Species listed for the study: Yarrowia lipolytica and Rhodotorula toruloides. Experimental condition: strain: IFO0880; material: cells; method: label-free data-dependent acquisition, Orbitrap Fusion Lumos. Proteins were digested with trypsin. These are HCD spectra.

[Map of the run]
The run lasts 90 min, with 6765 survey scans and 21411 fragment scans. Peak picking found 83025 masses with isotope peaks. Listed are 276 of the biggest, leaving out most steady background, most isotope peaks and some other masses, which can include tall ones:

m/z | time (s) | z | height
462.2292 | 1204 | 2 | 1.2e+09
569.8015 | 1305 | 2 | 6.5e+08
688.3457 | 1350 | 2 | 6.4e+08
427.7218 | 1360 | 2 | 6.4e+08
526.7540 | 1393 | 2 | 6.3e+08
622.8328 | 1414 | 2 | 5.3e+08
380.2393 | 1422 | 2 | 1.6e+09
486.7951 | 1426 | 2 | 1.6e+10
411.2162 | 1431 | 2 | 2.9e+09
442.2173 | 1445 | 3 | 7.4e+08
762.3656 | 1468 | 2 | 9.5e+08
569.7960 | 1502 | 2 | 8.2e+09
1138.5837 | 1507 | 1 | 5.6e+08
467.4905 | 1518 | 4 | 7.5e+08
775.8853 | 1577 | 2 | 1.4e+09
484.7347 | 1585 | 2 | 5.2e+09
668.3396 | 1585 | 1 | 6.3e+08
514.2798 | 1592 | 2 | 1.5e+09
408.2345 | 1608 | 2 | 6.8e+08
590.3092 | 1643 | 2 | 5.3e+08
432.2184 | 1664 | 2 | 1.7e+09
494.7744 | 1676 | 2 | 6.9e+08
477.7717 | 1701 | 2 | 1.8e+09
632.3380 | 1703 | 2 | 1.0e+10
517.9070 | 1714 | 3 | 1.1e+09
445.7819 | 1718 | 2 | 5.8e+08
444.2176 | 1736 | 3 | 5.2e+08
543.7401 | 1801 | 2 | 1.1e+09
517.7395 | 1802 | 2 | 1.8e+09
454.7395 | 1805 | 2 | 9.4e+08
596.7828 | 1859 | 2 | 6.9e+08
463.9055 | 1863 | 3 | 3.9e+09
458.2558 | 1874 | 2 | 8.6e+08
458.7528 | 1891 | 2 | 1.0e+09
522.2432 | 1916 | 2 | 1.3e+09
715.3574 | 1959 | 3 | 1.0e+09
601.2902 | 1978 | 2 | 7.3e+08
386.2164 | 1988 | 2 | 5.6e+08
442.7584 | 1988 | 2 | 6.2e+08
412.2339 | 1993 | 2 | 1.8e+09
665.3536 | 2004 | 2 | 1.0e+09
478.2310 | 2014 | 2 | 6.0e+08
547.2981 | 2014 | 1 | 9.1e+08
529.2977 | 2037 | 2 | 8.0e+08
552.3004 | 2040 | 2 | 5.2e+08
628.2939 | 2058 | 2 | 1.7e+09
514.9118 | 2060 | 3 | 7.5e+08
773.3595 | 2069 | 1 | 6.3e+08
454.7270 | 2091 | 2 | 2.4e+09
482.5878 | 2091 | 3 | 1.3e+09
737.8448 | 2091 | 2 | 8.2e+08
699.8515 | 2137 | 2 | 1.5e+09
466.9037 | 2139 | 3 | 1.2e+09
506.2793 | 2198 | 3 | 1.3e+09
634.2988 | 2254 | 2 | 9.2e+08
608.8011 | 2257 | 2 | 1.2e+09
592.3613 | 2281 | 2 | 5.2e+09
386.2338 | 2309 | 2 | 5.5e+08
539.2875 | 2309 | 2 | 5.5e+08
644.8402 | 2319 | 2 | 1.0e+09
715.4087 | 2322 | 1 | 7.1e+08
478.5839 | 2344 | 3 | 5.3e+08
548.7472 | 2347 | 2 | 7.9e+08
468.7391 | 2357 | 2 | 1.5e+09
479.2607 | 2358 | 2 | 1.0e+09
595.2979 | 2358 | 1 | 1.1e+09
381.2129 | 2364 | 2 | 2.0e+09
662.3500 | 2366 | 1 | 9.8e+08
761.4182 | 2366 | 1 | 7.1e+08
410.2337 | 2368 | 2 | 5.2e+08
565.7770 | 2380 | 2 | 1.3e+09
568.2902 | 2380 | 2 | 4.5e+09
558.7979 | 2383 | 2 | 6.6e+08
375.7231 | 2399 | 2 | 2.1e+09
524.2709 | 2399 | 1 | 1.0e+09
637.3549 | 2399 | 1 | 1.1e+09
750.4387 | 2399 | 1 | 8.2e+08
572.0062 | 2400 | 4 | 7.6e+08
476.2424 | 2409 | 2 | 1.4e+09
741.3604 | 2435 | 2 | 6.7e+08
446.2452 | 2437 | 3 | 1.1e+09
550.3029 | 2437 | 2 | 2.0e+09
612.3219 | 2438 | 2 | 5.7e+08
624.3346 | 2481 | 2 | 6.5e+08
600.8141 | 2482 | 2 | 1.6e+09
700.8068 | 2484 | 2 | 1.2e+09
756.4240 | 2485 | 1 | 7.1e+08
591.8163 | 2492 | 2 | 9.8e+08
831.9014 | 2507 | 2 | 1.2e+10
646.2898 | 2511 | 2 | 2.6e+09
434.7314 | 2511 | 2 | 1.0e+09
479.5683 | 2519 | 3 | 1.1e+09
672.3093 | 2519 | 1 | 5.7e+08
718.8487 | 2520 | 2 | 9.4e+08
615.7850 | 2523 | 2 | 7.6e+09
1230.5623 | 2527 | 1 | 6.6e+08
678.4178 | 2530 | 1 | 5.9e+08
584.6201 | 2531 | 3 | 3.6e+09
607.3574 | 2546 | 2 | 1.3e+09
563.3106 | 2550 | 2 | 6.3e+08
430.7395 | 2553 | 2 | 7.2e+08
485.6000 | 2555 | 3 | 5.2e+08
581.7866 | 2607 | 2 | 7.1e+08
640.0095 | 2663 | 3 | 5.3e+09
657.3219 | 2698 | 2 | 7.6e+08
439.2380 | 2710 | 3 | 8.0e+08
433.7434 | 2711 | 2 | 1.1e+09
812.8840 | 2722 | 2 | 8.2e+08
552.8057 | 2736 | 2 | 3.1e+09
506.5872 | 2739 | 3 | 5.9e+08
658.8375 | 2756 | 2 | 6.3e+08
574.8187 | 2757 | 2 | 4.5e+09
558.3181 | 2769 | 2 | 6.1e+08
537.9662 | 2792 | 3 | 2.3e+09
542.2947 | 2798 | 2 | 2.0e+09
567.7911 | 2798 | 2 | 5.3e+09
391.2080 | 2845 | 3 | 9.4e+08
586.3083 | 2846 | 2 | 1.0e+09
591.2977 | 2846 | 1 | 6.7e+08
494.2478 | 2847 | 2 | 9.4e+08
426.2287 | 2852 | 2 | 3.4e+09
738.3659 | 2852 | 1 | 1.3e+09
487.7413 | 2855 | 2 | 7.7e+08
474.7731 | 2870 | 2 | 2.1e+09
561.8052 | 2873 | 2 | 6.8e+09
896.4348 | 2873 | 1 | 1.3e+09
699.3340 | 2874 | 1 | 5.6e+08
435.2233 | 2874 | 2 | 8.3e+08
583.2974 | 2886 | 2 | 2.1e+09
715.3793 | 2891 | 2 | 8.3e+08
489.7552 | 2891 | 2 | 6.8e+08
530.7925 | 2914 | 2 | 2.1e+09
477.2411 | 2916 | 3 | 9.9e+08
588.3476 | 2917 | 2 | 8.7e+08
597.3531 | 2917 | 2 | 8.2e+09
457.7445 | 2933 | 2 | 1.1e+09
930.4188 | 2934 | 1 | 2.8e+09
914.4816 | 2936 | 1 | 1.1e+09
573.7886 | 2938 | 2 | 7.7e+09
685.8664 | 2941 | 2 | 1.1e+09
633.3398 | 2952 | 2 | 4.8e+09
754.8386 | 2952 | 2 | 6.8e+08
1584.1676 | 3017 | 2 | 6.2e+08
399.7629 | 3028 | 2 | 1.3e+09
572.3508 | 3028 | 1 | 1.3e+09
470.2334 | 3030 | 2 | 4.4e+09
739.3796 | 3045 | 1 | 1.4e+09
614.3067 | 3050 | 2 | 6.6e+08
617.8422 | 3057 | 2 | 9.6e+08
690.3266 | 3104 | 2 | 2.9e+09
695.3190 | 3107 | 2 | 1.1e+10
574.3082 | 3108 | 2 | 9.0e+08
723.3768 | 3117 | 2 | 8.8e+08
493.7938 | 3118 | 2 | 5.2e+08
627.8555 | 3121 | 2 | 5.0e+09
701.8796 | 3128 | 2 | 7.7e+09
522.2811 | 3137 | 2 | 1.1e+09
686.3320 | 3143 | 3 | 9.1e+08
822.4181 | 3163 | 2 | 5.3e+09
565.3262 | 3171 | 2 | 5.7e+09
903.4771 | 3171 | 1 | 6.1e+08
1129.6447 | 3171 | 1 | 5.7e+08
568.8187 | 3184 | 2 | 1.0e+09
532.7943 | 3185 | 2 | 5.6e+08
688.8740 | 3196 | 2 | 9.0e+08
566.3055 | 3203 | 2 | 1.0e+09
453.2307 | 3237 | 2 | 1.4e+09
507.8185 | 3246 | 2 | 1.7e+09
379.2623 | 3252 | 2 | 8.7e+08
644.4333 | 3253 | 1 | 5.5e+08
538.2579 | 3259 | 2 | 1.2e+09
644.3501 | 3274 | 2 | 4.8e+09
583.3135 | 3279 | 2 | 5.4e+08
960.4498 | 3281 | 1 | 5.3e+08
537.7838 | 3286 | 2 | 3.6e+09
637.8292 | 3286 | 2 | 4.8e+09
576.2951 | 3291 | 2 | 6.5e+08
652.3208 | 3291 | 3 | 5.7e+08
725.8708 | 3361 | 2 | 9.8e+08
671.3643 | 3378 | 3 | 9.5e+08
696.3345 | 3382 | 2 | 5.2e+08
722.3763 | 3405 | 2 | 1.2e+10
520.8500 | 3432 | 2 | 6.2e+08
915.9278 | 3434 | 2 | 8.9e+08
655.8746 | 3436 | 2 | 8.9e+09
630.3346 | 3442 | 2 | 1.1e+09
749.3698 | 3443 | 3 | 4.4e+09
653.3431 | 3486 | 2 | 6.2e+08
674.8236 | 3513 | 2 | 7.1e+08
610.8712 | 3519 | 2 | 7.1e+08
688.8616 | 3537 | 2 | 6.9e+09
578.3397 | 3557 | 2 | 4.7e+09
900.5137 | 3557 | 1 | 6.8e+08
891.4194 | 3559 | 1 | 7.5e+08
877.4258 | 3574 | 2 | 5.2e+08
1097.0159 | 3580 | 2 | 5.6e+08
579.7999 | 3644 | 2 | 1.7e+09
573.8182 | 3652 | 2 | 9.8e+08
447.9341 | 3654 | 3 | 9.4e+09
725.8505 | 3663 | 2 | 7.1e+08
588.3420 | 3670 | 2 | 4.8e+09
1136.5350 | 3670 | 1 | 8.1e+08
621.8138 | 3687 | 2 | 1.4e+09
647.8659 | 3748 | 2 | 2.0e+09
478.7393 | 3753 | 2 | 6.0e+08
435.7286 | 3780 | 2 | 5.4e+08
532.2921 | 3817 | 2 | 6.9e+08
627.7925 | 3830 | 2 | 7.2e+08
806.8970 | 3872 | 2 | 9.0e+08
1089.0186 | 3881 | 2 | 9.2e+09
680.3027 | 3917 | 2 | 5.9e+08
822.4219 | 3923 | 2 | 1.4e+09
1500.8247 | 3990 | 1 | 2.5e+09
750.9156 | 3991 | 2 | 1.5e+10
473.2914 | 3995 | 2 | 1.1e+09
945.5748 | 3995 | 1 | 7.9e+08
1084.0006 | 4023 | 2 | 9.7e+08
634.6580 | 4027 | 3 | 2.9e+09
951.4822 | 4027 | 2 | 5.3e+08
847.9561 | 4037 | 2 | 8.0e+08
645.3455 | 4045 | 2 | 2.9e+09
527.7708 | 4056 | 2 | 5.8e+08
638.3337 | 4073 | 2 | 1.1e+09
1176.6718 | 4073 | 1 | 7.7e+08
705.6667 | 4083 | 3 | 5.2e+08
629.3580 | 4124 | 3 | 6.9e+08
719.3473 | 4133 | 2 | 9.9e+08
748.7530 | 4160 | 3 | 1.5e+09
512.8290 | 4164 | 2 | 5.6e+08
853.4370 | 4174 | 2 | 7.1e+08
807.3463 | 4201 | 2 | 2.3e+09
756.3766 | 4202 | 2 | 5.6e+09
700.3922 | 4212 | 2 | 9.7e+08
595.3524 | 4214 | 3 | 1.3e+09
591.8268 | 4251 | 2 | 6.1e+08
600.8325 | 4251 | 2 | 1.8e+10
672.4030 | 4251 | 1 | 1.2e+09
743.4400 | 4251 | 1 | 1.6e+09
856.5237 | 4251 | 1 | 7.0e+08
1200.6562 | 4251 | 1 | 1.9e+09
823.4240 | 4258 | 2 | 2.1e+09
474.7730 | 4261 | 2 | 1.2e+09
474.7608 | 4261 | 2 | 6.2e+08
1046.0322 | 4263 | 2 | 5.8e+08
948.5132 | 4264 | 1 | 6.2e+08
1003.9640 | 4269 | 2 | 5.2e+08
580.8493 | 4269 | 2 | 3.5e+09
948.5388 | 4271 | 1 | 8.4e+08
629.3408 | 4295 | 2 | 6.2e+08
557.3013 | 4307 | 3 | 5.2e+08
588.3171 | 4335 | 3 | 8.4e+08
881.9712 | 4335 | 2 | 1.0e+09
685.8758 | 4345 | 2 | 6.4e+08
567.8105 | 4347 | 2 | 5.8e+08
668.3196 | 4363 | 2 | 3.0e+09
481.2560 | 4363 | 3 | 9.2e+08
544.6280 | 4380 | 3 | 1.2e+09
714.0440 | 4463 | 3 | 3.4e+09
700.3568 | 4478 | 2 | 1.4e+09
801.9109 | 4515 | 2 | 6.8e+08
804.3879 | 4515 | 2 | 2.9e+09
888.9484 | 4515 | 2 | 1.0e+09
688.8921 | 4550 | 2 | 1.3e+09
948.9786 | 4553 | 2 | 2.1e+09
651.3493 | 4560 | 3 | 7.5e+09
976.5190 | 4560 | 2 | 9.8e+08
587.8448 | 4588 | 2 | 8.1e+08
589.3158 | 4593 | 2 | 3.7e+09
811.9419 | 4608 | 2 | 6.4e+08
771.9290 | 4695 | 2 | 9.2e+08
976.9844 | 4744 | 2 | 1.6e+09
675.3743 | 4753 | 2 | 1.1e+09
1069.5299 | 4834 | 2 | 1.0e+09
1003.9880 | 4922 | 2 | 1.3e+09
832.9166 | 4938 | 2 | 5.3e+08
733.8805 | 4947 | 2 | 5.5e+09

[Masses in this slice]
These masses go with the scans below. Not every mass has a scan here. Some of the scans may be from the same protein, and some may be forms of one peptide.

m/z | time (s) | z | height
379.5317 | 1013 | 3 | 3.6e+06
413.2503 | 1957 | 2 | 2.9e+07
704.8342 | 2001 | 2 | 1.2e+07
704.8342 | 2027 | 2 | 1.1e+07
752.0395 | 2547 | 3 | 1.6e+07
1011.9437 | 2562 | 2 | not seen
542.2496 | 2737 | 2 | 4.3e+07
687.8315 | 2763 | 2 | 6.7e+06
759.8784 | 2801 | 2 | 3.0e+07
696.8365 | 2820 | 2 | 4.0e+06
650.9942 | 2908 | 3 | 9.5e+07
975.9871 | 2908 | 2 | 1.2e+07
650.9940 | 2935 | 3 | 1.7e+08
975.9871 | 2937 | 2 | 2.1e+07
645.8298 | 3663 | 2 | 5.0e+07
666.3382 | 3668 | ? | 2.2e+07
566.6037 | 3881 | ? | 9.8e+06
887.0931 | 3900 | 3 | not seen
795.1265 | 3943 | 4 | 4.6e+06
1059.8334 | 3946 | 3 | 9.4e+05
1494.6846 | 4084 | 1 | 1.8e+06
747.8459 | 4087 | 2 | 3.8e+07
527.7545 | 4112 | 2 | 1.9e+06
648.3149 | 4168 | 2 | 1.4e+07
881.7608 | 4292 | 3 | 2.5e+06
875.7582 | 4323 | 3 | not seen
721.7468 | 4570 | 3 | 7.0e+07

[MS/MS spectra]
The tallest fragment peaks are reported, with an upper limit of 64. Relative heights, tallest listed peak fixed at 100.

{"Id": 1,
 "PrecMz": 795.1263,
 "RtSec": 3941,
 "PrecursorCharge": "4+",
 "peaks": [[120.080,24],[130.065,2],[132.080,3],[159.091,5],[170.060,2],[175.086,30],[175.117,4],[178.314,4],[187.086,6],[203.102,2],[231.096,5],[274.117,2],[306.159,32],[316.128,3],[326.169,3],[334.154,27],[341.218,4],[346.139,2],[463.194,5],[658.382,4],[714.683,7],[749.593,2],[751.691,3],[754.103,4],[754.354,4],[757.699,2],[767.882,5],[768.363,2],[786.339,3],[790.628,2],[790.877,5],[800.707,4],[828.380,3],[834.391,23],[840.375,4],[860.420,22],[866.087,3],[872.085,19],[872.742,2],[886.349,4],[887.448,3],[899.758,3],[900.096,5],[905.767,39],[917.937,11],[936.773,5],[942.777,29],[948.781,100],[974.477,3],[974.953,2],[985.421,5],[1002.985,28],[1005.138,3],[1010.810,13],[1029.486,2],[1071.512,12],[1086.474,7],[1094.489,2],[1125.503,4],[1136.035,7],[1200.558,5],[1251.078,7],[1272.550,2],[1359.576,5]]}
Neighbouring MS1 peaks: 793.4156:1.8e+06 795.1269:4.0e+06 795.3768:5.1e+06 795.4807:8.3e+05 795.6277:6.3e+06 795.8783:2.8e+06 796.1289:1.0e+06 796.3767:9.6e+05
Likeliest peptide: FWETITEEHGIDGQGVYRGDNDLQLER
Reliability: 0.99
Peak identities: 120.08 = immonium F; 159.09 = immonium W; 175.12 = y1; 203.10 = int. ET-28; 231.10 = int. ET; 306.16 = a2; 316.13 = int. WE; 334.15 = b2; 463.19 = b3; 658.38 = y5; 714.68 = y19^3; 757.70 = y20^3; 767.88 = y13^2; 790.63 = p-18^4; 790.88 = p-18^4 iso1; 800.71 = y21^3; 834.39 = y22^3; 860.42 = y15^2; 872.09 = y23^3; 887.45 = y7; 905.77 = y24^3; 917.94 = y16^2; 948.78 = y25^3; 974.48 = y17^2; 1002.99 = y18^2; 1010.81 = y26^3; 1071.51 = y19^2; 1136.04 = y20^2; 1200.56 = y21^2; 1251.08 = y22^2

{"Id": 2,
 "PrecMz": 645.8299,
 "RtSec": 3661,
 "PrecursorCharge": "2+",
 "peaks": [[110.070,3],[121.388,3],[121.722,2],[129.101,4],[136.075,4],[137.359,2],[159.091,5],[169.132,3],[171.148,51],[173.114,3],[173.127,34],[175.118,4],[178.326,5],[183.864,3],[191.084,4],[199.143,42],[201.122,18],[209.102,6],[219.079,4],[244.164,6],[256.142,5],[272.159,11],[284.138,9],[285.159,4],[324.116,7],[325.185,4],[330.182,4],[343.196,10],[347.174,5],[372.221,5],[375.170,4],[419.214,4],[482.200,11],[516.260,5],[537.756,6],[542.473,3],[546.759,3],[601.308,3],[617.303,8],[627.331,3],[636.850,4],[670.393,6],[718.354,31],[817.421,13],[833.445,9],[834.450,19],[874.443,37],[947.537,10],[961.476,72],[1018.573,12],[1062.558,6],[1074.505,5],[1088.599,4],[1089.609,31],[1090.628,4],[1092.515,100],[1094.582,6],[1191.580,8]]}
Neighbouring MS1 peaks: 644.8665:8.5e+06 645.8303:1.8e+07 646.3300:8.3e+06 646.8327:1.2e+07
Likeliest peptide: VVMSGVTTC(nem)LR
Reliability: 0.99
Peak identities: 171.15 = a2; 173.13 = int. VT-28; 175.12 = y1; 191.08 = int. MS-28; 199.14 = b2; 201.12 = int. VT; 219.08 = int. MS; 330.18 = b3; 375.17 = int. VMSG; 516.26 = y3; 537.76 = y9-18^2; 546.76 = y9^2; 617.30 = y4; 718.35 = y5; 817.42 = y6; 874.44 = y7; 961.48 = y8; 1074.51 = y9-18; 1092.52 = y9; 1191.58 = y10

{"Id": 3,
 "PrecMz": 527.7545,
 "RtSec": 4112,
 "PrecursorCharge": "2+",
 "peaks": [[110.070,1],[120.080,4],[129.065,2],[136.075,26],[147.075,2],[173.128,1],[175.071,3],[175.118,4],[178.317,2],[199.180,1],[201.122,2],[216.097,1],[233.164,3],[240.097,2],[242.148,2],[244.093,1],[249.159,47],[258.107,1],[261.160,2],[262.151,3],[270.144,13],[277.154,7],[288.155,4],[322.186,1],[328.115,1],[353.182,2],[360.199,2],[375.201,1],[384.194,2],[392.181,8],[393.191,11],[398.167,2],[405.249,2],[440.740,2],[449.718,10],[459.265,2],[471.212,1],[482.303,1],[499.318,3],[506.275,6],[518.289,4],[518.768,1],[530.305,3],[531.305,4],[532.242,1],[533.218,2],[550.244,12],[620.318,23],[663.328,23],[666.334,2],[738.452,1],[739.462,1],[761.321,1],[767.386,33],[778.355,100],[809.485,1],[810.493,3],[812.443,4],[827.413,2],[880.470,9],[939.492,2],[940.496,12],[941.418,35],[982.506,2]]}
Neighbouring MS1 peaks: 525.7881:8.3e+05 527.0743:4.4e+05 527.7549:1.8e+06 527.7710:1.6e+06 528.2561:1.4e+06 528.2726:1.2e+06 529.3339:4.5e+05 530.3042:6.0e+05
Likeliest peptide: LYDIC(nem)FR
Reliability: 0.99
Peak identities: 120.08 = immonium F; 136.08 = immonium Y; 175.12 = y1; 249.16 = a2; 277.15 = b2; 322.19 = y2; 392.18 = b3; 471.21 = y6^2; 533.22 = y3-17; 550.24 = y3; 663.33 = y4; 761.32 = y5-17; 778.36 = y5; 941.42 = y6

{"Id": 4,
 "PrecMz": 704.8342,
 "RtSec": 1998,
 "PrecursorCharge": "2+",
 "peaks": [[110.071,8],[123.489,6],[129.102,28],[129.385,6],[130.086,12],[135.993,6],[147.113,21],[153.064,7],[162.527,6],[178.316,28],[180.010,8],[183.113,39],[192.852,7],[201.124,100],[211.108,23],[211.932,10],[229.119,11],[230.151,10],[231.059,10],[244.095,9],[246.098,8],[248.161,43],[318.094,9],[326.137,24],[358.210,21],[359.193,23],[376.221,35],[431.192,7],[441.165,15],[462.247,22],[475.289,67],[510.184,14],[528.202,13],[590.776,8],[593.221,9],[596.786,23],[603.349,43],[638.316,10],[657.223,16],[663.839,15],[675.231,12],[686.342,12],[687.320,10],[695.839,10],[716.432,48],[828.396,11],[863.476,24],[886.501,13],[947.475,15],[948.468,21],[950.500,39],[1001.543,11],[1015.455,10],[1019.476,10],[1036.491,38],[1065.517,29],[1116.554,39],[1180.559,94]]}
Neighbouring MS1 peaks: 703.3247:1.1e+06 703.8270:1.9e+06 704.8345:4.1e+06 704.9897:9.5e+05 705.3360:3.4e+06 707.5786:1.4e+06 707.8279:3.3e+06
Likeliest peptide: EVDDSM(ox)LQVQTK
Reliability: 0.99
Peak identities: 129.10 = y1-18; 130.09 = y1-17; 147.11 = y1; 201.12 = a2; 211.11 = b2-18; 229.12 = b2; 230.15 = y2-18; 248.16 = y2; 318.09 = int. DDS; 326.14 = b3-18; 358.21 = y3-18; 359.19 = y3-17; 376.22 = y3; 441.17 = b4-18; 475.29 = y4; 528.20 = b5-18; 590.78 = y10^2; 603.35 = y5; 675.23 = b6-18; 695.84 = p-18^2; 716.43 = y6; 863.48 = y7; 886.50 = y8-64; 950.50 = y8; 1015.46 = b9-18; 1065.52 = y9; 1116.55 = y10-64; 1180.56 = y10

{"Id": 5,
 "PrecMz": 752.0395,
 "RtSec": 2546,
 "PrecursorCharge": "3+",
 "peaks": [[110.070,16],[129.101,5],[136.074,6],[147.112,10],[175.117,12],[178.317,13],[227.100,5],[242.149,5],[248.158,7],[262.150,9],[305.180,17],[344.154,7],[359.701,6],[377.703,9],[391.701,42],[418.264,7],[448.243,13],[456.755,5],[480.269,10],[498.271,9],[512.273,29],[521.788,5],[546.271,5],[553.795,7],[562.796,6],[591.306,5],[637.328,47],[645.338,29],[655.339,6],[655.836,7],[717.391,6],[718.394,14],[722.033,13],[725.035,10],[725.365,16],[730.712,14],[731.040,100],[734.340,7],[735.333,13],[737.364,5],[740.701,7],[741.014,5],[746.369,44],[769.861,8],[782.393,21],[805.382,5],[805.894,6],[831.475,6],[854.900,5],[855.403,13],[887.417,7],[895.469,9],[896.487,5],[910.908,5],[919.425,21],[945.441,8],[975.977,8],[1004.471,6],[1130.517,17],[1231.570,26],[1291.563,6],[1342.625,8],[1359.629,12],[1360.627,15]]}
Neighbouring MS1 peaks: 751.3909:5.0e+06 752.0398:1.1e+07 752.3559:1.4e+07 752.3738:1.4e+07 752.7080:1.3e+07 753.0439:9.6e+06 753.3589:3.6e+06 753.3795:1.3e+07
Likeliest peptide: M(ox)REIVHLQTGQC(nem)GNQIGTK
Reliability: 0.99
Peak identities: 110.07 = immonium H; 129.10 = y1-18; 147.11 = y1; 242.15 = int. LQ; 248.16 = y2; 305.18 = y3; 391.70 = b6^2; 418.26 = y4; 448.24 = b7^2; 512.27 = b8^2; 546.27 = b4; 553.80 = b9-18^2; 562.80 = b9^2; 591.31 = b10^2; 645.34 = b5; 655.34 = b11^2; 655.84 = b11^2 iso1; 717.39 = y7; 718.39 = b6-64; 746.37 = p-17^3; 782.39 = b6; 805.38 = y14^2; 831.48 = b7-64; 854.90 = b14^2; 895.47 = b7; 945.44 = y8; 975.98 = y17^2; 1130.52 = y10; 1231.57 = y11; 1342.63 = y12-17; 1359.63 = y12; 1360.63 = y12 iso1

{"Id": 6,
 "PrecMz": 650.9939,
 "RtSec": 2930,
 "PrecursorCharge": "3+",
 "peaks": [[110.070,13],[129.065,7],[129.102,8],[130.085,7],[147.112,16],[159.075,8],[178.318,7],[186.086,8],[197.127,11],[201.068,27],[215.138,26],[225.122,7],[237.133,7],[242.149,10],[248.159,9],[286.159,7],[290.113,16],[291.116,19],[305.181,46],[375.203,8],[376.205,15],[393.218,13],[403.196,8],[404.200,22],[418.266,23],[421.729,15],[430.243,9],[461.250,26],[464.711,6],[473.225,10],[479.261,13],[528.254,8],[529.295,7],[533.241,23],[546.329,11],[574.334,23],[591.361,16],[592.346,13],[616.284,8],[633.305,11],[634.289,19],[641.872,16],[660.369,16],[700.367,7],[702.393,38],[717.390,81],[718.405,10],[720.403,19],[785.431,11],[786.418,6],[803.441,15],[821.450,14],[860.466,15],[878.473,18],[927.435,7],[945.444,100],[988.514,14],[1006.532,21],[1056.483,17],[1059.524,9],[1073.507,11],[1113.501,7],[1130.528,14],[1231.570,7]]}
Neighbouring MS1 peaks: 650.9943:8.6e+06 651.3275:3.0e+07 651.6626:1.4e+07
Against scan 5, the neutral mass is about 303.14 Da lighter. Recurring here: that scan's y1, y2, y3, y4, y7, y8, y10 and y11. Shifted by that mass: that scan's b6 to 479.26 (b4 here), b7 to 592.35 (b5 here).
Likeliest peptide: EIVHLQTGQC(nem)GNQIGTK
Reliability: 0.99
Peak identities: 110.07 = immonium H; 129.10 = y1-18; 130.09 = y1-17; 147.11 = y1; 159.08 = int. TG; 186.09 = int. GQ; 215.14 = a2; 225.12 = b2-18; 237.13 = int. VH; 242.15 = int. LQ; 248.16 = y2; 305.18 = y3; 418.27 = y4; 461.25 = b4-18; 464.71 = y8-17^2; 473.23 = y8^2; 479.26 = b4; 528.25 = y9-18^2; 529.30 = y5-17; 546.33 = y5; 574.33 = b5-18; 592.35 = b5; 616.28 = y11^2; 660.37 = y6; 700.37 = y7-17; 702.39 = b6-18; 717.39 = y7; 720.40 = b6; 803.44 = b7-18; 821.45 = b7; 860.47 = b8-18; 878.47 = b8; 927.44 = y8-18; 945.44 = y8; 988.51 = b9-18; 1006.53 = b9; 1056.48 = y9-17; 1073.51 = y9; 1113.50 = y10-17; 1130.53 = y10; 1231.57 = y11

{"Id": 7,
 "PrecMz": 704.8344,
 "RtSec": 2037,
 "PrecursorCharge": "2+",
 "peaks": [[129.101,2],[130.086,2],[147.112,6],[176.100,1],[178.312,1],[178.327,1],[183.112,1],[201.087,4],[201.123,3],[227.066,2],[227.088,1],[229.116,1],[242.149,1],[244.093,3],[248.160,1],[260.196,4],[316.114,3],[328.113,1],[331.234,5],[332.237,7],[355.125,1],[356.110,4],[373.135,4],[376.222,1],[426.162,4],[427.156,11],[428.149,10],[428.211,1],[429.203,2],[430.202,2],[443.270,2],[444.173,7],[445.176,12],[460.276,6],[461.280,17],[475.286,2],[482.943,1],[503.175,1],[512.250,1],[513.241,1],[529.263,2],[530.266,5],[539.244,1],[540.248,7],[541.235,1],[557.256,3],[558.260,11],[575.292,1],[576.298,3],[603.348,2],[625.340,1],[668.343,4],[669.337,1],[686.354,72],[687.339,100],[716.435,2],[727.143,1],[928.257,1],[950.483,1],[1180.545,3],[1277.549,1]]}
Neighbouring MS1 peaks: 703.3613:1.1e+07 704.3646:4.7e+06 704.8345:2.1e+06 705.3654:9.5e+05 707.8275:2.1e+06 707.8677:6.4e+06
Same precursor as scan 4. Recurring here: scan 4's y1, y2, y3, y4, y5, y6, y8 and y10.
Likeliest peptide: EVDDSM(ox)LQVQTK
Reliability: 0.90
Peak identities: 129.10 = y1-18; 130.09 = y1-17; 147.11 = y1; 201.12 = a2; 229.12 = b2; 248.16 = y2; 376.22 = y3; 475.29 = y4; 603.35 = y5; 716.44 = y6; 950.48 = y8; 1180.55 = y10

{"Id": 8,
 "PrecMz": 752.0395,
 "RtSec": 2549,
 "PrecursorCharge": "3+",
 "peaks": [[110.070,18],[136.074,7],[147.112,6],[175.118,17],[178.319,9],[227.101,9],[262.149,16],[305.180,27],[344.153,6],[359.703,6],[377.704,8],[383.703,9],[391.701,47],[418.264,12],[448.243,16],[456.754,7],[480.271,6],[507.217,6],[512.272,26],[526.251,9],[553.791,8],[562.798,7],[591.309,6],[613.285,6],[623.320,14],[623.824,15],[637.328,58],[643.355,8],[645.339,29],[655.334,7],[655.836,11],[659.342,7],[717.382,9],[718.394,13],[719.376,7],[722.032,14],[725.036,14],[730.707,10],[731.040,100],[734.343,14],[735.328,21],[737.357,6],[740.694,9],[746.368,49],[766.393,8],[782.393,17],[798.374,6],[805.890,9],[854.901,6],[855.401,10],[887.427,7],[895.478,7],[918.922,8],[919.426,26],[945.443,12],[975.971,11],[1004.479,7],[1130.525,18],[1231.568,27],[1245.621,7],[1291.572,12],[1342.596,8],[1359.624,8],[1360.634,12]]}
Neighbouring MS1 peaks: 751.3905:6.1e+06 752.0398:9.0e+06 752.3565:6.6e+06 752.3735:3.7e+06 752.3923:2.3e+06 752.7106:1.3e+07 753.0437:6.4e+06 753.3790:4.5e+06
Same precursor as scan 5 and at about the same time. Shared peaks include that scan's y1, y3, y4, y7, y8, y10, y11 and y12.
Likeliest peptide: M(ox)REIVHLQTGQC(nem)GNQIGTK
Reliability: 0.99
Peak identities: 110.07 = immonium H; 147.11 = y1; 305.18 = y3; 391.70 = b6^2; 418.26 = y4; 448.24 = b7^2; 512.27 = b8^2; 553.79 = b9-18^2; 562.80 = b9^2; 591.31 = b10^2; 645.34 = b5; 655.33 = b11^2; 717.38 = y7; 718.39 = b6-64; 730.71 = p-64^3; 746.37 = p-17^3; 782.39 = b6; 854.90 = b14^2; 855.40 = b14^2 iso1; 895.48 = b7; 918.92 = b15^2; 945.44 = y8; 1130.53 = y10; 1231.57 = y11; 1342.60 = y12-17; 1359.62 = y12; 1360.63 = y12 iso1

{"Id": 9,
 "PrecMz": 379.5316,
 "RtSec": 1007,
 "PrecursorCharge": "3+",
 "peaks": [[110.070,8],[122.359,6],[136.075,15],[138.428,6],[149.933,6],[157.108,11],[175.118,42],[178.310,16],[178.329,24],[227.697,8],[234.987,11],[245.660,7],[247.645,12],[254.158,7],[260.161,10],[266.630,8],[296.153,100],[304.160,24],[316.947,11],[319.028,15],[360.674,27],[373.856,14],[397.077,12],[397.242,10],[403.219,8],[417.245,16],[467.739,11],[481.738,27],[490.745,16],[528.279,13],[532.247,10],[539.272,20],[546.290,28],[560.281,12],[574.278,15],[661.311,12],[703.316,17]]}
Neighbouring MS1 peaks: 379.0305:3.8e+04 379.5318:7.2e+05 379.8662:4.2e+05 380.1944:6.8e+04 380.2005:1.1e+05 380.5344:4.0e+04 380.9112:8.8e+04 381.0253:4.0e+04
Likeliest peptide: RRYDEIER
Reliability: 0.99
Peak identities: 136.08 = immonium Y; 157.11 = b2^2; 175.12 = y1; 296.15 = b4^2; 304.16 = y2; 360.67 = b5^2; 373.86 = p-17^3; 417.25 = y3; 481.74 = b7^2; 490.75 = y7^2; 528.28 = y4-18; 546.29 = y4; 574.28 = b4-17; 661.31 = y5; 703.32 = b5-17

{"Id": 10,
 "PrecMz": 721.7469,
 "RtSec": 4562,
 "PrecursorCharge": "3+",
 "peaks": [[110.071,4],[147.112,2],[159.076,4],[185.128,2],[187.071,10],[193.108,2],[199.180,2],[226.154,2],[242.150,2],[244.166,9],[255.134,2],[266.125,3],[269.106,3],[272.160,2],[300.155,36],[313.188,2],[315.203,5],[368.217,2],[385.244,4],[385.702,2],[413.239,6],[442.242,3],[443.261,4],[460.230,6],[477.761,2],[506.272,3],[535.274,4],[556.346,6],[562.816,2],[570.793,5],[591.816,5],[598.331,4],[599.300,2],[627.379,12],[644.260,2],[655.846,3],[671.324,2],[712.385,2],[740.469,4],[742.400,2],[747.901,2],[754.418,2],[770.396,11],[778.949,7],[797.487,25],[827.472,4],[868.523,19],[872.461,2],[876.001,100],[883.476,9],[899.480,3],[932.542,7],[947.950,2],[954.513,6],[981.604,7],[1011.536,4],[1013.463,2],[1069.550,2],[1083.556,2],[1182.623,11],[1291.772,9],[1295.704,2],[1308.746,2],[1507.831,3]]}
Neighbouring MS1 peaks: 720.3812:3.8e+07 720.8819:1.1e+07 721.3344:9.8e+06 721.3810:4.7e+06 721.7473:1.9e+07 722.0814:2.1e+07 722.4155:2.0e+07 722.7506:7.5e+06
Likeliest peptide: GELLPPHQPGGVLAGLALQAPK
Reliability: 0.99
Peak identities: 110.07 = immonium H; 147.11 = y1; 159.08 = a2; 185.13 = int. LA; 187.07 = b2; 226.15 = y2-18; 242.15 = int. LQ; 244.17 = y2; 266.13 = int. HQ; 272.16 = a3; 300.16 = b3; 313.19 = int. ALQ; 315.20 = y3; 385.24 = a4; 413.24 = b4; 443.26 = y4; 460.23 = int. PPHQ; 556.35 = y5; 591.82 = b12^2; 627.38 = y6; 712.39 = b15^2; 740.47 = y7; 778.95 = y16^2; 797.49 = y8; 827.47 = y17^2; 868.52 = y9; 872.46 = b8; 876.00 = y18^2; 932.54 = y19^2; 981.60 = y10; 1083.56 = b11; 1182.62 = b12; 1291.77 = y14; 1295.70 = b13

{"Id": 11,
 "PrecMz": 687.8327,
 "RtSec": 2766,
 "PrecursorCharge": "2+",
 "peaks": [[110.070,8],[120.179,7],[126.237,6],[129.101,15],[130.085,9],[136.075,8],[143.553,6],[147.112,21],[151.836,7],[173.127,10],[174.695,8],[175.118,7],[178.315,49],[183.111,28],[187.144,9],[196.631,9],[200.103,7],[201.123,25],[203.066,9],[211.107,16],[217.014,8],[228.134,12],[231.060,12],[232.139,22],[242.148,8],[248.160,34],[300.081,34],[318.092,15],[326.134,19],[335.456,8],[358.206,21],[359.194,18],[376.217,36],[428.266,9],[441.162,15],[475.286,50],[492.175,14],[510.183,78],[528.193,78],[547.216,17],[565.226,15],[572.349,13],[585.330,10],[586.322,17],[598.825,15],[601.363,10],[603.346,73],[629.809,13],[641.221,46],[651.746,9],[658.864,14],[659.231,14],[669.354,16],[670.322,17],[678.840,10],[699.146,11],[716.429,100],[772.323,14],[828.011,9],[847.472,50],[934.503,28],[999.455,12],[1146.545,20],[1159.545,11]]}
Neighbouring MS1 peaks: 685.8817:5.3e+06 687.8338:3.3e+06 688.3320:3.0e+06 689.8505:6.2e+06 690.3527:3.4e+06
Likeliest peptide: EVDD(-h2o)SMLQVQTK
Reliability: 0.45
Also possible: EVD(-h2o)DSMLQVQTK - 0.40
Peak identities under the best match: 129.10 = y1-18; 130.09 = y1-17; 147.11 = y1; 201.12 = a2; 211.11 = b2-18; 228.13 = int. QV; 242.15 = int. LQ; 248.16 = y2; 300.08 = int. DD(-h2o)S; 326.13 = b3-18; 358.21 = y3-18; 359.19 = y3-17; 376.22 = y3; 441.16 = b4; 475.29 = y4; 510.18 = b5-18; 528.19 = b5; 585.33 = y5-18; 586.32 = y5-17; 603.35 = y5; 641.22 = b6-18; 659.23 = b6; 716.43 = y6; 772.32 = b7; 847.47 = y7; 934.50 = y8; 999.46 = b9; 1146.55 = y10

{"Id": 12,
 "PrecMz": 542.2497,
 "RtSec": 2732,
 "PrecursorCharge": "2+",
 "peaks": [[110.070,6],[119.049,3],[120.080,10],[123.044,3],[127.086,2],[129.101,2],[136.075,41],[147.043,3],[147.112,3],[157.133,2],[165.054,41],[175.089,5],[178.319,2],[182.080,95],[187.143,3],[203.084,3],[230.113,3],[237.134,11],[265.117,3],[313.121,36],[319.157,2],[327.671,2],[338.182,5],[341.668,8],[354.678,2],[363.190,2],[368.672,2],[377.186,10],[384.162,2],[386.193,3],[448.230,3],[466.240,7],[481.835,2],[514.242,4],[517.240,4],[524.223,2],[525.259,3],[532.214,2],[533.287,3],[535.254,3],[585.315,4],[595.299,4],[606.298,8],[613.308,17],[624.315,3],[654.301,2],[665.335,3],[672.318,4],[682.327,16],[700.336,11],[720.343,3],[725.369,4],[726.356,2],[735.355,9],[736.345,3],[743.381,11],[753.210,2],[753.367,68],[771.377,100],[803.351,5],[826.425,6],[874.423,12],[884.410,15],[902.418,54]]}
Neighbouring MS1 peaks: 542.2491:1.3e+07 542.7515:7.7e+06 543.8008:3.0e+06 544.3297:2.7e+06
Likeliest peptide: VHTQFSAMY
Reliability: 0.99
Peak identities: 110.07 = immonium H; 120.08 = immonium F; 136.08 = immonium Y; 175.09 = int. AM-28; 182.08 = y1; 203.08 = int. AM; 230.11 = int. TQ; 237.13 = b2; 313.12 = y2; 338.18 = b3; 341.67 = b6-18^2; 377.19 = b7-18^2; 384.16 = y3; 386.19 = b7^2; 448.23 = b4-18; 466.24 = b4; 514.24 = int. HTQF; 585.32 = a5; 595.30 = b5-18; 613.31 = b5; 682.33 = b6-18; 700.34 = b6; 743.38 = a7; 753.37 = b7-18; 771.38 = b7; 874.42 = a8; 884.41 = b8-18; 902.42 = b8

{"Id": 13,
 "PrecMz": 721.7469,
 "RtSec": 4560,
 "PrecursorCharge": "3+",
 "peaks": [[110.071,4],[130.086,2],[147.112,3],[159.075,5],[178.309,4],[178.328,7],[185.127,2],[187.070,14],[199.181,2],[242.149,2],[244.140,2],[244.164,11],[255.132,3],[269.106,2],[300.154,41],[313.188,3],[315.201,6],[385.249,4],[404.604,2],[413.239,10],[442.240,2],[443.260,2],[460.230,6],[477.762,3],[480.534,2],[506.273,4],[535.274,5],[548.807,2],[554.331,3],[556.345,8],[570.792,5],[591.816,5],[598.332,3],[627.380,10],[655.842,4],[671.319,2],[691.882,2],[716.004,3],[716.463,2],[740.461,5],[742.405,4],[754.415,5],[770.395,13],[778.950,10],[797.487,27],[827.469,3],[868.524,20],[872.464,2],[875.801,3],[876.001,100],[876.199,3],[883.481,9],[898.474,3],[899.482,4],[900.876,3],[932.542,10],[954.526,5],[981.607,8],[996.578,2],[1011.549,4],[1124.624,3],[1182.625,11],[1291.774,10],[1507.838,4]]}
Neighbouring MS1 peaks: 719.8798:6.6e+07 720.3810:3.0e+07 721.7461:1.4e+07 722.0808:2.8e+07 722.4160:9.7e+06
The same precursor as scan 10 and at about the same time. The peaks in common include scan 10's y8, y9, y10, y14, y16^2, y17^2, y18^2 and y19^2.
Likeliest peptide: GELLPPHQPGGVLAGLALQAPK
Reliability: 0.99
Peak identities: 110.07 = immonium H; 130.09 = y1-17; 147.11 = y1; 159.08 = a2; 185.13 = int. LA; 187.07 = b2; 242.15 = int. LQ; 244.16 = y2; 300.15 = b3; 313.19 = int. ALQ; 315.20 = y3; 413.24 = b4; 443.26 = y4; 460.23 = int. PPHQ; 556.35 = y5; 591.82 = b12^2; 627.38 = y6; 740.46 = y7; 778.95 = y16^2; 797.49 = y8; 827.47 = y17^2; 868.52 = y9; 872.46 = b8; 876.00 = y18^2; 932.54 = y19^2; 981.61 = y10; 1182.63 = b12; 1291.77 = y14

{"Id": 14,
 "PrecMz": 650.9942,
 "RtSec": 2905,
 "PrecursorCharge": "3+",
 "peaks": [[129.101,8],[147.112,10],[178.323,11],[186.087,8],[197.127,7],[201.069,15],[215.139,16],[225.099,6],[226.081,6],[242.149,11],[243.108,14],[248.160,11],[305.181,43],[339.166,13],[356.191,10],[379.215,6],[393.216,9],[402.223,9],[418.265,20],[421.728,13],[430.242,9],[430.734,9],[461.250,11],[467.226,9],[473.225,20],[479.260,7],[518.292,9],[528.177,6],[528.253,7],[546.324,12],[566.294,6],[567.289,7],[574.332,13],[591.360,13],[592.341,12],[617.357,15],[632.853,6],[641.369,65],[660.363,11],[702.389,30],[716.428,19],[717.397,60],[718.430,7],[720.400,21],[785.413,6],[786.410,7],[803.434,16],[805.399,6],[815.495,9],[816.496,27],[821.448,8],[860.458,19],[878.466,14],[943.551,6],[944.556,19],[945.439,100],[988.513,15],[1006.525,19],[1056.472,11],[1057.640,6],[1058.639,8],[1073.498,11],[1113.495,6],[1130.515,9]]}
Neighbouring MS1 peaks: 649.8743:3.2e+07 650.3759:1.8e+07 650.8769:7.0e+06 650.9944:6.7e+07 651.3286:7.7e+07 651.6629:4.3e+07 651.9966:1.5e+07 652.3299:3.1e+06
Same precursor as scan 6 and at about the same time. Recurring here: that scan's y4, y5, y6, y7, y8, y8^2, y9 and y10.
Likeliest peptide: EIVHLQTGQC(nem)GNQIGTK
Reliability: 0.99
Peak identities: 129.10 = y1-18; 147.11 = y1; 186.09 = int. GQ; 215.14 = a2; 242.15 = int. LQ; 248.16 = y2; 305.18 = y3; 402.22 = b7-18^2; 418.27 = y4; 430.73 = b8-18^2; 461.25 = b4-18; 473.23 = y8^2; 479.26 = b4; 528.25 = y9-18^2; 546.32 = y5; 574.33 = b5-18; 592.34 = b5; 660.36 = y6; 702.39 = b6-18; 717.40 = y7; 720.40 = b6; 803.43 = b7-18; 805.40 = y14^2; 821.45 = b7; 860.46 = b8-18; 878.47 = b8; 945.44 = y8; 988.51 = b9-18; 1006.53 = b9; 1056.47 = y9-17; 1073.50 = y9; 1113.50 = y10-17; 1130.52 = y10
Likely interfering peptide: QNLQVVVQAATK (2+), giving 243.11 = b2; 356.19 = b3; 518.29 = y5; 617.36 = y6; 716.43 = y7; 815.50 = y8; 943.55 = y9

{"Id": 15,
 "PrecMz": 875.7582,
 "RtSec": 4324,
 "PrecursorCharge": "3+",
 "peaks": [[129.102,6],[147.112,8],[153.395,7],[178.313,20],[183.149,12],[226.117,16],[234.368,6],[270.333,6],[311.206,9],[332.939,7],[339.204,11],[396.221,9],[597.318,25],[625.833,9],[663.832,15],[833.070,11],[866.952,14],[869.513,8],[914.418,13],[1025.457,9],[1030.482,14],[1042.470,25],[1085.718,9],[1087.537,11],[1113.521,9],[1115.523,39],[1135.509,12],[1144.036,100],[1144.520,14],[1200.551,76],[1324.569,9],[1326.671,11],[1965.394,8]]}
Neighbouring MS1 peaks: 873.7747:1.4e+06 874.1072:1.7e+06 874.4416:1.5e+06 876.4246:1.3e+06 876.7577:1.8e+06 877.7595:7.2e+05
Likeliest peptide: AGPLGGLFRPDNMVSAQN(-nh3)GAGNNWAK
Reliability: 0.15
Also possible: AGPLGGLFRPDNMVSAQNGAGNN(-nh3)WAK - 0.10; AGPLGGLFRPDNMVSAQNGAGN(-nh3)NWAK - 0.10
Peak identities under the best match: 129.10 = y1-18; 147.11 = y1; 226.12 = b3; 311.21 = a4; 339.20 = b4; 396.22 = b5; 663.83 = b13^2; 833.07 = y24^3; 869.51 = b9; 914.42 = y9; 1025.46 = y10-17; 1030.48 = y19^2; 1042.47 = y10; 1113.52 = y11; 1115.52 = y21^2; 1135.51 = y22-17^2; 1144.04 = y22^2; 1200.55 = y12; 1326.67 = b13

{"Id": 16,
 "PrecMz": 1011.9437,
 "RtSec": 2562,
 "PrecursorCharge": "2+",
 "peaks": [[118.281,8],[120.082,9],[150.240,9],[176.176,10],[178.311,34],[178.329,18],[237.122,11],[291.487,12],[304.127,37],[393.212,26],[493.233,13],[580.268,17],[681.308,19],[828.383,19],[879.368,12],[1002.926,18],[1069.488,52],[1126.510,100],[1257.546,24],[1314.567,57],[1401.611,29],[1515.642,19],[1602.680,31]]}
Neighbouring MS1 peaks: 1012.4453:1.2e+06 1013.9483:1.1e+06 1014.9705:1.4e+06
Likeliest peptide: YTGVSNSGMGGPSFTSSSGSR
Reliability: 0.99
Peak identities: 120.08 = immonium F; 237.12 = a2; 304.13 = b3-18; 493.23 = y5; 580.27 = y6; 681.31 = y7; 828.38 = y8; 879.37 = b9-18; 1002.93 = p-18^2; 1069.49 = y11; 1126.51 = y12; 1257.55 = y13; 1314.57 = y14; 1401.61 = y15; 1515.64 = y16; 1602.68 = y17

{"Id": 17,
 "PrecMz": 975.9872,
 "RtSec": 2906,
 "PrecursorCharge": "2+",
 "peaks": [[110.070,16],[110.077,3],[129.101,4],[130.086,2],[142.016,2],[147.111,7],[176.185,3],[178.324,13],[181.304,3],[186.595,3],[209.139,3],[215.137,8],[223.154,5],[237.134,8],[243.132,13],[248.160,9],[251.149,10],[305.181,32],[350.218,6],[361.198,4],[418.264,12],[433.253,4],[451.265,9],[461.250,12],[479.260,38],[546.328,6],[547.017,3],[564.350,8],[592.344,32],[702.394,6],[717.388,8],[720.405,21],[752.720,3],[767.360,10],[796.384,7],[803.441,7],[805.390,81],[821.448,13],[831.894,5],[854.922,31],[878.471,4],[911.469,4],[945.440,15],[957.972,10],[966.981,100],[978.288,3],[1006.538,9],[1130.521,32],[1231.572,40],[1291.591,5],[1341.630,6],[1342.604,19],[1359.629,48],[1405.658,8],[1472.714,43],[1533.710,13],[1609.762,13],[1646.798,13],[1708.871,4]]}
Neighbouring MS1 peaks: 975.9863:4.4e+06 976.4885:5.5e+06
The same neutral mass as scan 6, in a different charge state and at about the same time. Recurring here: that scan's y2, y3, y4, y5, y7, y8, y10 and y11.
Likeliest peptide: EIVHLQTGQC(nem)GNQIGTK
Reliability: 0.99
Peak identities: 110.07 = immonium H; 129.10 = y1-18; 130.09 = y1-17; 147.11 = y1; 209.14 = int. VH-28; 215.14 = a2; 223.15 = int. HL-28; 237.13 = int. VH; 243.13 = b2; 248.16 = y2; 251.15 = int. HL; 305.18 = y3; 350.22 = int. IVH; 418.26 = y4; 451.27 = a4; 461.25 = b4-18; 479.26 = b4; 546.33 = y5; 564.35 = a5; 592.34 = b5; 702.39 = b6-18; 717.39 = y7; 720.41 = b6; 767.36 = b13^2; 796.38 = y14-18^2; 803.44 = b7-18; 805.39 = y14^2; 821.45 = b7; 854.92 = y15^2; 878.47 = b8; 911.47 = y16^2; 945.44 = y8; 966.98 = p-18^2; 1006.54 = b9; 1130.52 = y10; 1231.57 = y11; 1291.59 = b11; 1341.63 = y12-18; 1342.60 = y12-17; 1359.63 = y12; 1405.66 = b12; 1472.71 = y13; 1533.71 = b13; 1609.76 = y14; 1646.80 = b14

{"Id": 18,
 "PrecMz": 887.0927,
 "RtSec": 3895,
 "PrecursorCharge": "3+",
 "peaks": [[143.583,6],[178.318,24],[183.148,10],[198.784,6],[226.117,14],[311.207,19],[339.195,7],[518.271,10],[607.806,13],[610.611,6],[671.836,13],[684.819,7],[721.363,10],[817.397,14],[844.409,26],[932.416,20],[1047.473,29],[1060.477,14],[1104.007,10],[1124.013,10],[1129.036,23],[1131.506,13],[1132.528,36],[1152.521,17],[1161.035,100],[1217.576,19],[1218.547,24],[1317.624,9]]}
Likeliest peptide: AGPLGGLFRPDNM(ox)VSAQN(deam)GAGNNWAK
Reliability: 0.80
Peak identities: 226.12 = b3; 518.27 = y4; 671.84 = b13^2; 721.36 = b14^2; 817.40 = y8; 844.41 = y24^3; 932.42 = y9; 1047.47 = y19^2; 1060.48 = y10; 1104.01 = y20^2; 1124.01 = y21-17^2; 1129.04 = y22-64^2; 1131.51 = y11; 1132.53 = y21^2; 1152.52 = y22-17^2; 1161.04 = y22^2; 1217.58 = y23^2; 1218.55 = y12; 1317.62 = y13

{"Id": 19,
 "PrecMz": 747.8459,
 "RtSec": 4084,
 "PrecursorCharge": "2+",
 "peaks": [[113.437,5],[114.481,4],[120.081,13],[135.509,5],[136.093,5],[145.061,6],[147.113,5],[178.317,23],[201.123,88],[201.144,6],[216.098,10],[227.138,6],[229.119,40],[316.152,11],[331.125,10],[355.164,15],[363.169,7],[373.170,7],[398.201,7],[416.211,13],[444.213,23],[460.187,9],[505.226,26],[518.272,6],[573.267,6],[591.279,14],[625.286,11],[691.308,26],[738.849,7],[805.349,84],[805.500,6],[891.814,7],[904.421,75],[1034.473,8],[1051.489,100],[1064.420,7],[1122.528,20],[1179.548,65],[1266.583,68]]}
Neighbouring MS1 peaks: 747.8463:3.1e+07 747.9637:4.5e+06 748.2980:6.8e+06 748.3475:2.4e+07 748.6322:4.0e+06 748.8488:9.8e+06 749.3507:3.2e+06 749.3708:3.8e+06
Likeliest peptide: DLSGAFVNWNDEK
Reliability: 0.99
Peak identities: 120.08 = immonium F; 145.06 = int. SG; 147.11 = y1; 201.12 = a2; 216.10 = int. SGA; 229.12 = b2; 316.15 = b3; 355.16 = b4-18; 363.17 = int. SGAF; 373.17 = b4; 444.21 = b5; 505.23 = y4; 573.27 = b6-18; 591.28 = b6; 625.29 = y11-17^2; 691.31 = y5; 738.85 = p-18^2; 805.35 = y6; 904.42 = y7; 1034.47 = y8-17; 1051.49 = y8; 1122.53 = y9; 1179.55 = y10; 1266.58 = y11

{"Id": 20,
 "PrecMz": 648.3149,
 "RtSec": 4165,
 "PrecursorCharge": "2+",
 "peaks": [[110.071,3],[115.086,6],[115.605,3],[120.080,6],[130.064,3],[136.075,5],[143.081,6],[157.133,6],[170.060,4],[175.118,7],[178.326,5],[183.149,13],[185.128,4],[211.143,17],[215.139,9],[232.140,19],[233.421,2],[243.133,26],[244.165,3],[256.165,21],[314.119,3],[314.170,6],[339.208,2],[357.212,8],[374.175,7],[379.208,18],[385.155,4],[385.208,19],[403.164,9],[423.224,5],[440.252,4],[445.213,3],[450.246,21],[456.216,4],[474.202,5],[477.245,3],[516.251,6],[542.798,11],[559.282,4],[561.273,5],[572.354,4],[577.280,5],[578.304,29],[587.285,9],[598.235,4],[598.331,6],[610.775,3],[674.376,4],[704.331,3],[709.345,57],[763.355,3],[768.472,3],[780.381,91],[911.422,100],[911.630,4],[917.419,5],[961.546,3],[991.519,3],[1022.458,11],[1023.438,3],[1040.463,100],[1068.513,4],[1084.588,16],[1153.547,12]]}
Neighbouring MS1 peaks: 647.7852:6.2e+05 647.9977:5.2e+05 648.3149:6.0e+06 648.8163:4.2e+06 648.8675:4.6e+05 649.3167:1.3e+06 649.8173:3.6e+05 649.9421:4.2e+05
Likeliest peptide: AAIEMAMQAFGR
Reliability: 0.99
Peak identities: 115.09 = a2; 120.08 = immonium F; 143.08 = b2; 157.13 = int. AI-28; 175.12 = y1; 185.13 = int. AI; 215.14 = int. IE-28; 232.14 = y2; 243.13 = int. IE; 256.17 = b3; 314.17 = int. AIE; 357.21 = a4; 374.18 = int. IEM; 379.21 = y3; 385.21 = b4; 445.21 = int. AIEM; 450.25 = y4; 456.22 = y8^2; 516.25 = b5; 561.27 = y5-17; 577.28 = y10^2; 578.30 = y5; 587.29 = b6; 709.35 = y6; 763.36 = y7-17; 780.38 = y7; 911.42 = y8; 917.42 = b9; 1022.46 = y9-18; 1023.44 = y9-17; 1040.46 = y9; 1153.55 = y10

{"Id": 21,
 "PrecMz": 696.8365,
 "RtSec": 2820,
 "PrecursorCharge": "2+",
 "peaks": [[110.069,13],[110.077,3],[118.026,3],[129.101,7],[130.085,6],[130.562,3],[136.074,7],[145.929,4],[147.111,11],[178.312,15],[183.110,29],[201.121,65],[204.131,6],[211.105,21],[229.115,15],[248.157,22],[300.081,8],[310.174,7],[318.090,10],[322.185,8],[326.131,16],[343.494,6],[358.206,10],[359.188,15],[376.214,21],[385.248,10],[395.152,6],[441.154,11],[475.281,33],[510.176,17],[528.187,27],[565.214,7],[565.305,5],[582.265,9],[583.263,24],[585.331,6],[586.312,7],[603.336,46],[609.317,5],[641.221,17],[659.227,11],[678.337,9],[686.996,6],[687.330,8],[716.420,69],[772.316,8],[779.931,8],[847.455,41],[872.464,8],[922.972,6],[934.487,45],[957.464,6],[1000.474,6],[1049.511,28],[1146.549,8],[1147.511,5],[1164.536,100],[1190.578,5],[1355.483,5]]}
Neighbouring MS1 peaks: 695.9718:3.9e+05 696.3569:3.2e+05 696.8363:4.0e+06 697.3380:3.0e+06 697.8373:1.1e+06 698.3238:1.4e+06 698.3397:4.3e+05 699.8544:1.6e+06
Against scan 4, this peptide measures about 16.00 Da lighter. The peaks in common include scan 4's b2, y1, y2, y3, y4, y5 and y6. Moved by the same mass: that scan's y8 to 934.49, y9 to 1049.51.
Likeliest peptide: EVDDSMLQVQTK
Reliability: 0.99
Peak identities: 129.10 = y1-18; 130.09 = y1-17; 147.11 = y1; 201.12 = a2; 211.11 = b2-18; 229.12 = b2; 248.16 = y2; 318.09 = int. DDS; 326.13 = b3-18; 358.21 = y3-18; 359.19 = y3-17; 376.21 = y3; 441.15 = b4-18; 475.28 = y4; 528.19 = b5-18; 585.33 = y5-18; 586.31 = y5-17; 603.34 = y5; 659.23 = b6-18; 716.42 = y6; 772.32 = b7-18; 847.46 = y7; 934.49 = y8; 1049.51 = y9; 1147.51 = y10-17; 1164.54 = y10

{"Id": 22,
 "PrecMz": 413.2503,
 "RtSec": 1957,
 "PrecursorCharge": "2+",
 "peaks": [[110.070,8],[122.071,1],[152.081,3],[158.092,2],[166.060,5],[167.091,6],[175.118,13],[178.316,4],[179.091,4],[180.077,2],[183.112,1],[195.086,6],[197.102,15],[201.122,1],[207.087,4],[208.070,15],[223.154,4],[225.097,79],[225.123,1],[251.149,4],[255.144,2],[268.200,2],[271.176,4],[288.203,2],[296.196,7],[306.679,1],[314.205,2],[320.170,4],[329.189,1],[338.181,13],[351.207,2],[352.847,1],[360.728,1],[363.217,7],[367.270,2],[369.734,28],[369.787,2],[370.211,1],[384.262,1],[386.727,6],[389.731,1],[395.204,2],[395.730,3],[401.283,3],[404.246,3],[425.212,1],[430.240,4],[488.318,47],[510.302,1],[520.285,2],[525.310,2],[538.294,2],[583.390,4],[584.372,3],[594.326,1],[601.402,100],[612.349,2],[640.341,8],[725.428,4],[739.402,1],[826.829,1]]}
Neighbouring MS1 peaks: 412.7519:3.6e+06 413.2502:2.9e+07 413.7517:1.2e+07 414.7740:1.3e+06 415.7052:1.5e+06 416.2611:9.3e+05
Likeliest peptide: SHLSLIR
Reliability: 0.90
Peak identities: 110.07 = immonium H; 158.09 = y1-17; 175.12 = y1; 183.11 = int. LS-18; 197.10 = a2; 201.12 = int. LS; 207.09 = b2-18; 223.15 = int. HL-28; 225.10 = b2; 251.15 = int. HL; 271.18 = y2-17; 288.20 = y2; 296.20 = int. LSL-18; 314.21 = int. LSL; 320.17 = b3-18; 338.18 = b3; 360.73 = y6-18^2; 369.73 = y6^2; 384.26 = y3-17; 401.28 = y3; 404.25 = p-18^2; 425.21 = b4; 488.32 = y4; 510.30 = a5; 520.29 = b5-18; 538.29 = b5; 583.39 = y5-18; 584.37 = y5-17; 601.40 = y5

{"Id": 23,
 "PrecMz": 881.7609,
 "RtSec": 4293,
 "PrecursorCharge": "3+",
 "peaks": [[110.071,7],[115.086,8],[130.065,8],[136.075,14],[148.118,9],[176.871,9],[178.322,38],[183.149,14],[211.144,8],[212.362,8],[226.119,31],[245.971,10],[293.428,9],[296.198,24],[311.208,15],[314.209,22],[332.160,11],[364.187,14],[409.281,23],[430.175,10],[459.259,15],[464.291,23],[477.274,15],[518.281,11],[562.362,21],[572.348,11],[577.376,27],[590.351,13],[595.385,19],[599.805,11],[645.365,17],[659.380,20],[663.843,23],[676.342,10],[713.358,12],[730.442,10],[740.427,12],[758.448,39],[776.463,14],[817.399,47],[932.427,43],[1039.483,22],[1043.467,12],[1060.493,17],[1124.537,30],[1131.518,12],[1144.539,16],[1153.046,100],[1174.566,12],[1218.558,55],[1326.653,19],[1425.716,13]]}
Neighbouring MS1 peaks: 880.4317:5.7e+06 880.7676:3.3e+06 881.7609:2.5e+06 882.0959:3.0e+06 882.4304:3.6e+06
Likeliest peptide: AGPLGGLFRPDNMVSAQN(deam)GAGNNWAK
Reliability: 0.90
Peak identities: 183.15 = int. PL-28; 211.14 = int. PL; 226.12 = b3; 518.28 = y4; 663.84 = b13^2; 713.36 = b14^2; 817.40 = y8; 932.43 = y9; 1039.48 = y19^2; 1043.47 = y10-17; 1060.49 = y10; 1124.54 = y21^2; 1131.52 = y11; 1144.54 = y22-17^2; 1153.05 = y22^2; 1218.56 = y12; 1326.65 = b13; 1425.72 = b14

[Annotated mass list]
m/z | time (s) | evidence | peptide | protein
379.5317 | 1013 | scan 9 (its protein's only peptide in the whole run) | RRYDEIER | BY PROTMAP: gi|647396889|emb|CDR39553.1| RHTO0S04e06370g1_1 [Rhodosporidium toruloides] (A0A0K3C495) (rests on one peptide)
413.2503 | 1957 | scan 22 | SHLSLIR | ENTH domain-containing protein (A0A2T0A195)
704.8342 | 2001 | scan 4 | EVDDSM(ox)LQVQTK | a variant or close relative of Tubulin beta chain (A0A061BKD4)
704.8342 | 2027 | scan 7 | EVDDSM(ox)LQVQTK | a variant or close relative of Tubulin beta chain (A0A061BKD4)
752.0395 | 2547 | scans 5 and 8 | M(ox)REIVHLQTGQC(nem)GNQIGTK | a variant or close relative of Tubulin beta chain (A0A061BKD4)
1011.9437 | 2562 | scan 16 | YTGVSNSGMGGPSFTSSSGSR | ENTH domain-containing protein (A0A2T0A195)
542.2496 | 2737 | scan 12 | VHTQFSAMY | Tubulin beta chain (A0A061BKD4)
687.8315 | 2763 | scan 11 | EVDD(-h2o)SMLQVQTK (site uncertain) | a variant or close relative of Tubulin beta chain (A0A061BKD4)
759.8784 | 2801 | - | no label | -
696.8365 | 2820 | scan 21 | EVDDSMLQVQTK | a variant or close relative of Tubulin beta chain (A0A061BKD4)
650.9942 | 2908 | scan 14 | EIVHLQTGQC(nem)GNQIGTK | a variant or close relative of Tubulin beta chain (A0A061BKD4)
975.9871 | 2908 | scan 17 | EIVHLQTGQC(nem)GNQIGTK | a variant or close relative of Tubulin beta chain (A0A061BKD4)
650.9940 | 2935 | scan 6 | EIVHLQTGQC(nem)GNQIGTK | a variant or close relative of Tubulin beta chain (A0A061BKD4)
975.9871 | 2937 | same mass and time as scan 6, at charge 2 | EIVHLQTGQC(nem)GNQIGTK | a variant or close relative of Tubulin beta chain (A0A061BKD4)
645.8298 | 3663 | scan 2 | VVMSGVTTC(nem)LR | Tubulin beta chain (A0A061BKD4)
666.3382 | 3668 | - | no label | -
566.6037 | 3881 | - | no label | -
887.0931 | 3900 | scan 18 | AGPLGGLFRPDNM(ox)VSAQN(deam)GAGNNWAK (uncertain) | a variant or close relative of Tubulin beta chain (A0A061BKD4), if the peptide is right
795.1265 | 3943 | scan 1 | FWETITEEHGIDGQGVYRGDNDLQLER | a variant or close relative of Tubulin beta chain (A0A061BKD4)
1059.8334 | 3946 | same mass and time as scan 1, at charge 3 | FWETITEEHGIDGQGVYRGDNDLQLER | a variant or close relative of Tubulin beta chain (A0A061BKD4)
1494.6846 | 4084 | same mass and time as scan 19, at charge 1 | DLSGAFVNWNDEK | RHTO0S02e03136g1_1 (A0A061AP85)
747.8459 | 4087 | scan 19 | DLSGAFVNWNDEK | RHTO0S02e03136g1_1 (A0A061AP85)
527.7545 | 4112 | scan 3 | LYDIC(nem)FR | Tubulin beta chain (A0A061BKD4)
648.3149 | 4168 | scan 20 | AAIEMAMQAFGR | RHTO0S02e03136g1_1 (A0A061AP85)
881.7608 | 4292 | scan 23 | AGPLGGLFRPDNMVSAQN(deam)GAGNNWAK | a variant or close relative of Tubulin beta chain (A0A061BKD4)
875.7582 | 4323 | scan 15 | AGPLGGLFRPDNMVSAQN(-nh3)GAGNNWAK (only a guess) | a variant or close relative of Tubulin beta chain (A0A061BKD4), if the peptide is right
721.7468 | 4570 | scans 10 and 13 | GELLPPHQPGGVLAGLALQAPK | RHTO0S02e03136g1_1 (A0A061AP85)

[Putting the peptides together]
- Scans 1, 2, 3, 4, 5, 6, 7, 8, 11, 12, 14, 17, 21 and 23: 8 peptides of Tubulin beta chain (RHTO0S_14e04038g, A0A061BKD4) or of its close relatives. Scans 15 and 18 may belong here too.
- Scans 10, 13, 19 and 20: 3 peptides of RHTO0S02e03136g1_1 (RHTO0S_02e03136g, A0A061AP85). These scans cover residues 71-82 and 231-265 of its 273 residues.
- Scans 16 and 22: 2 peptides of ENTH domain-containing protein (AAT19DRAFT_9903, A0A2T0A195). These scans cover residues 119-125 and 175-195 of its 514 residues.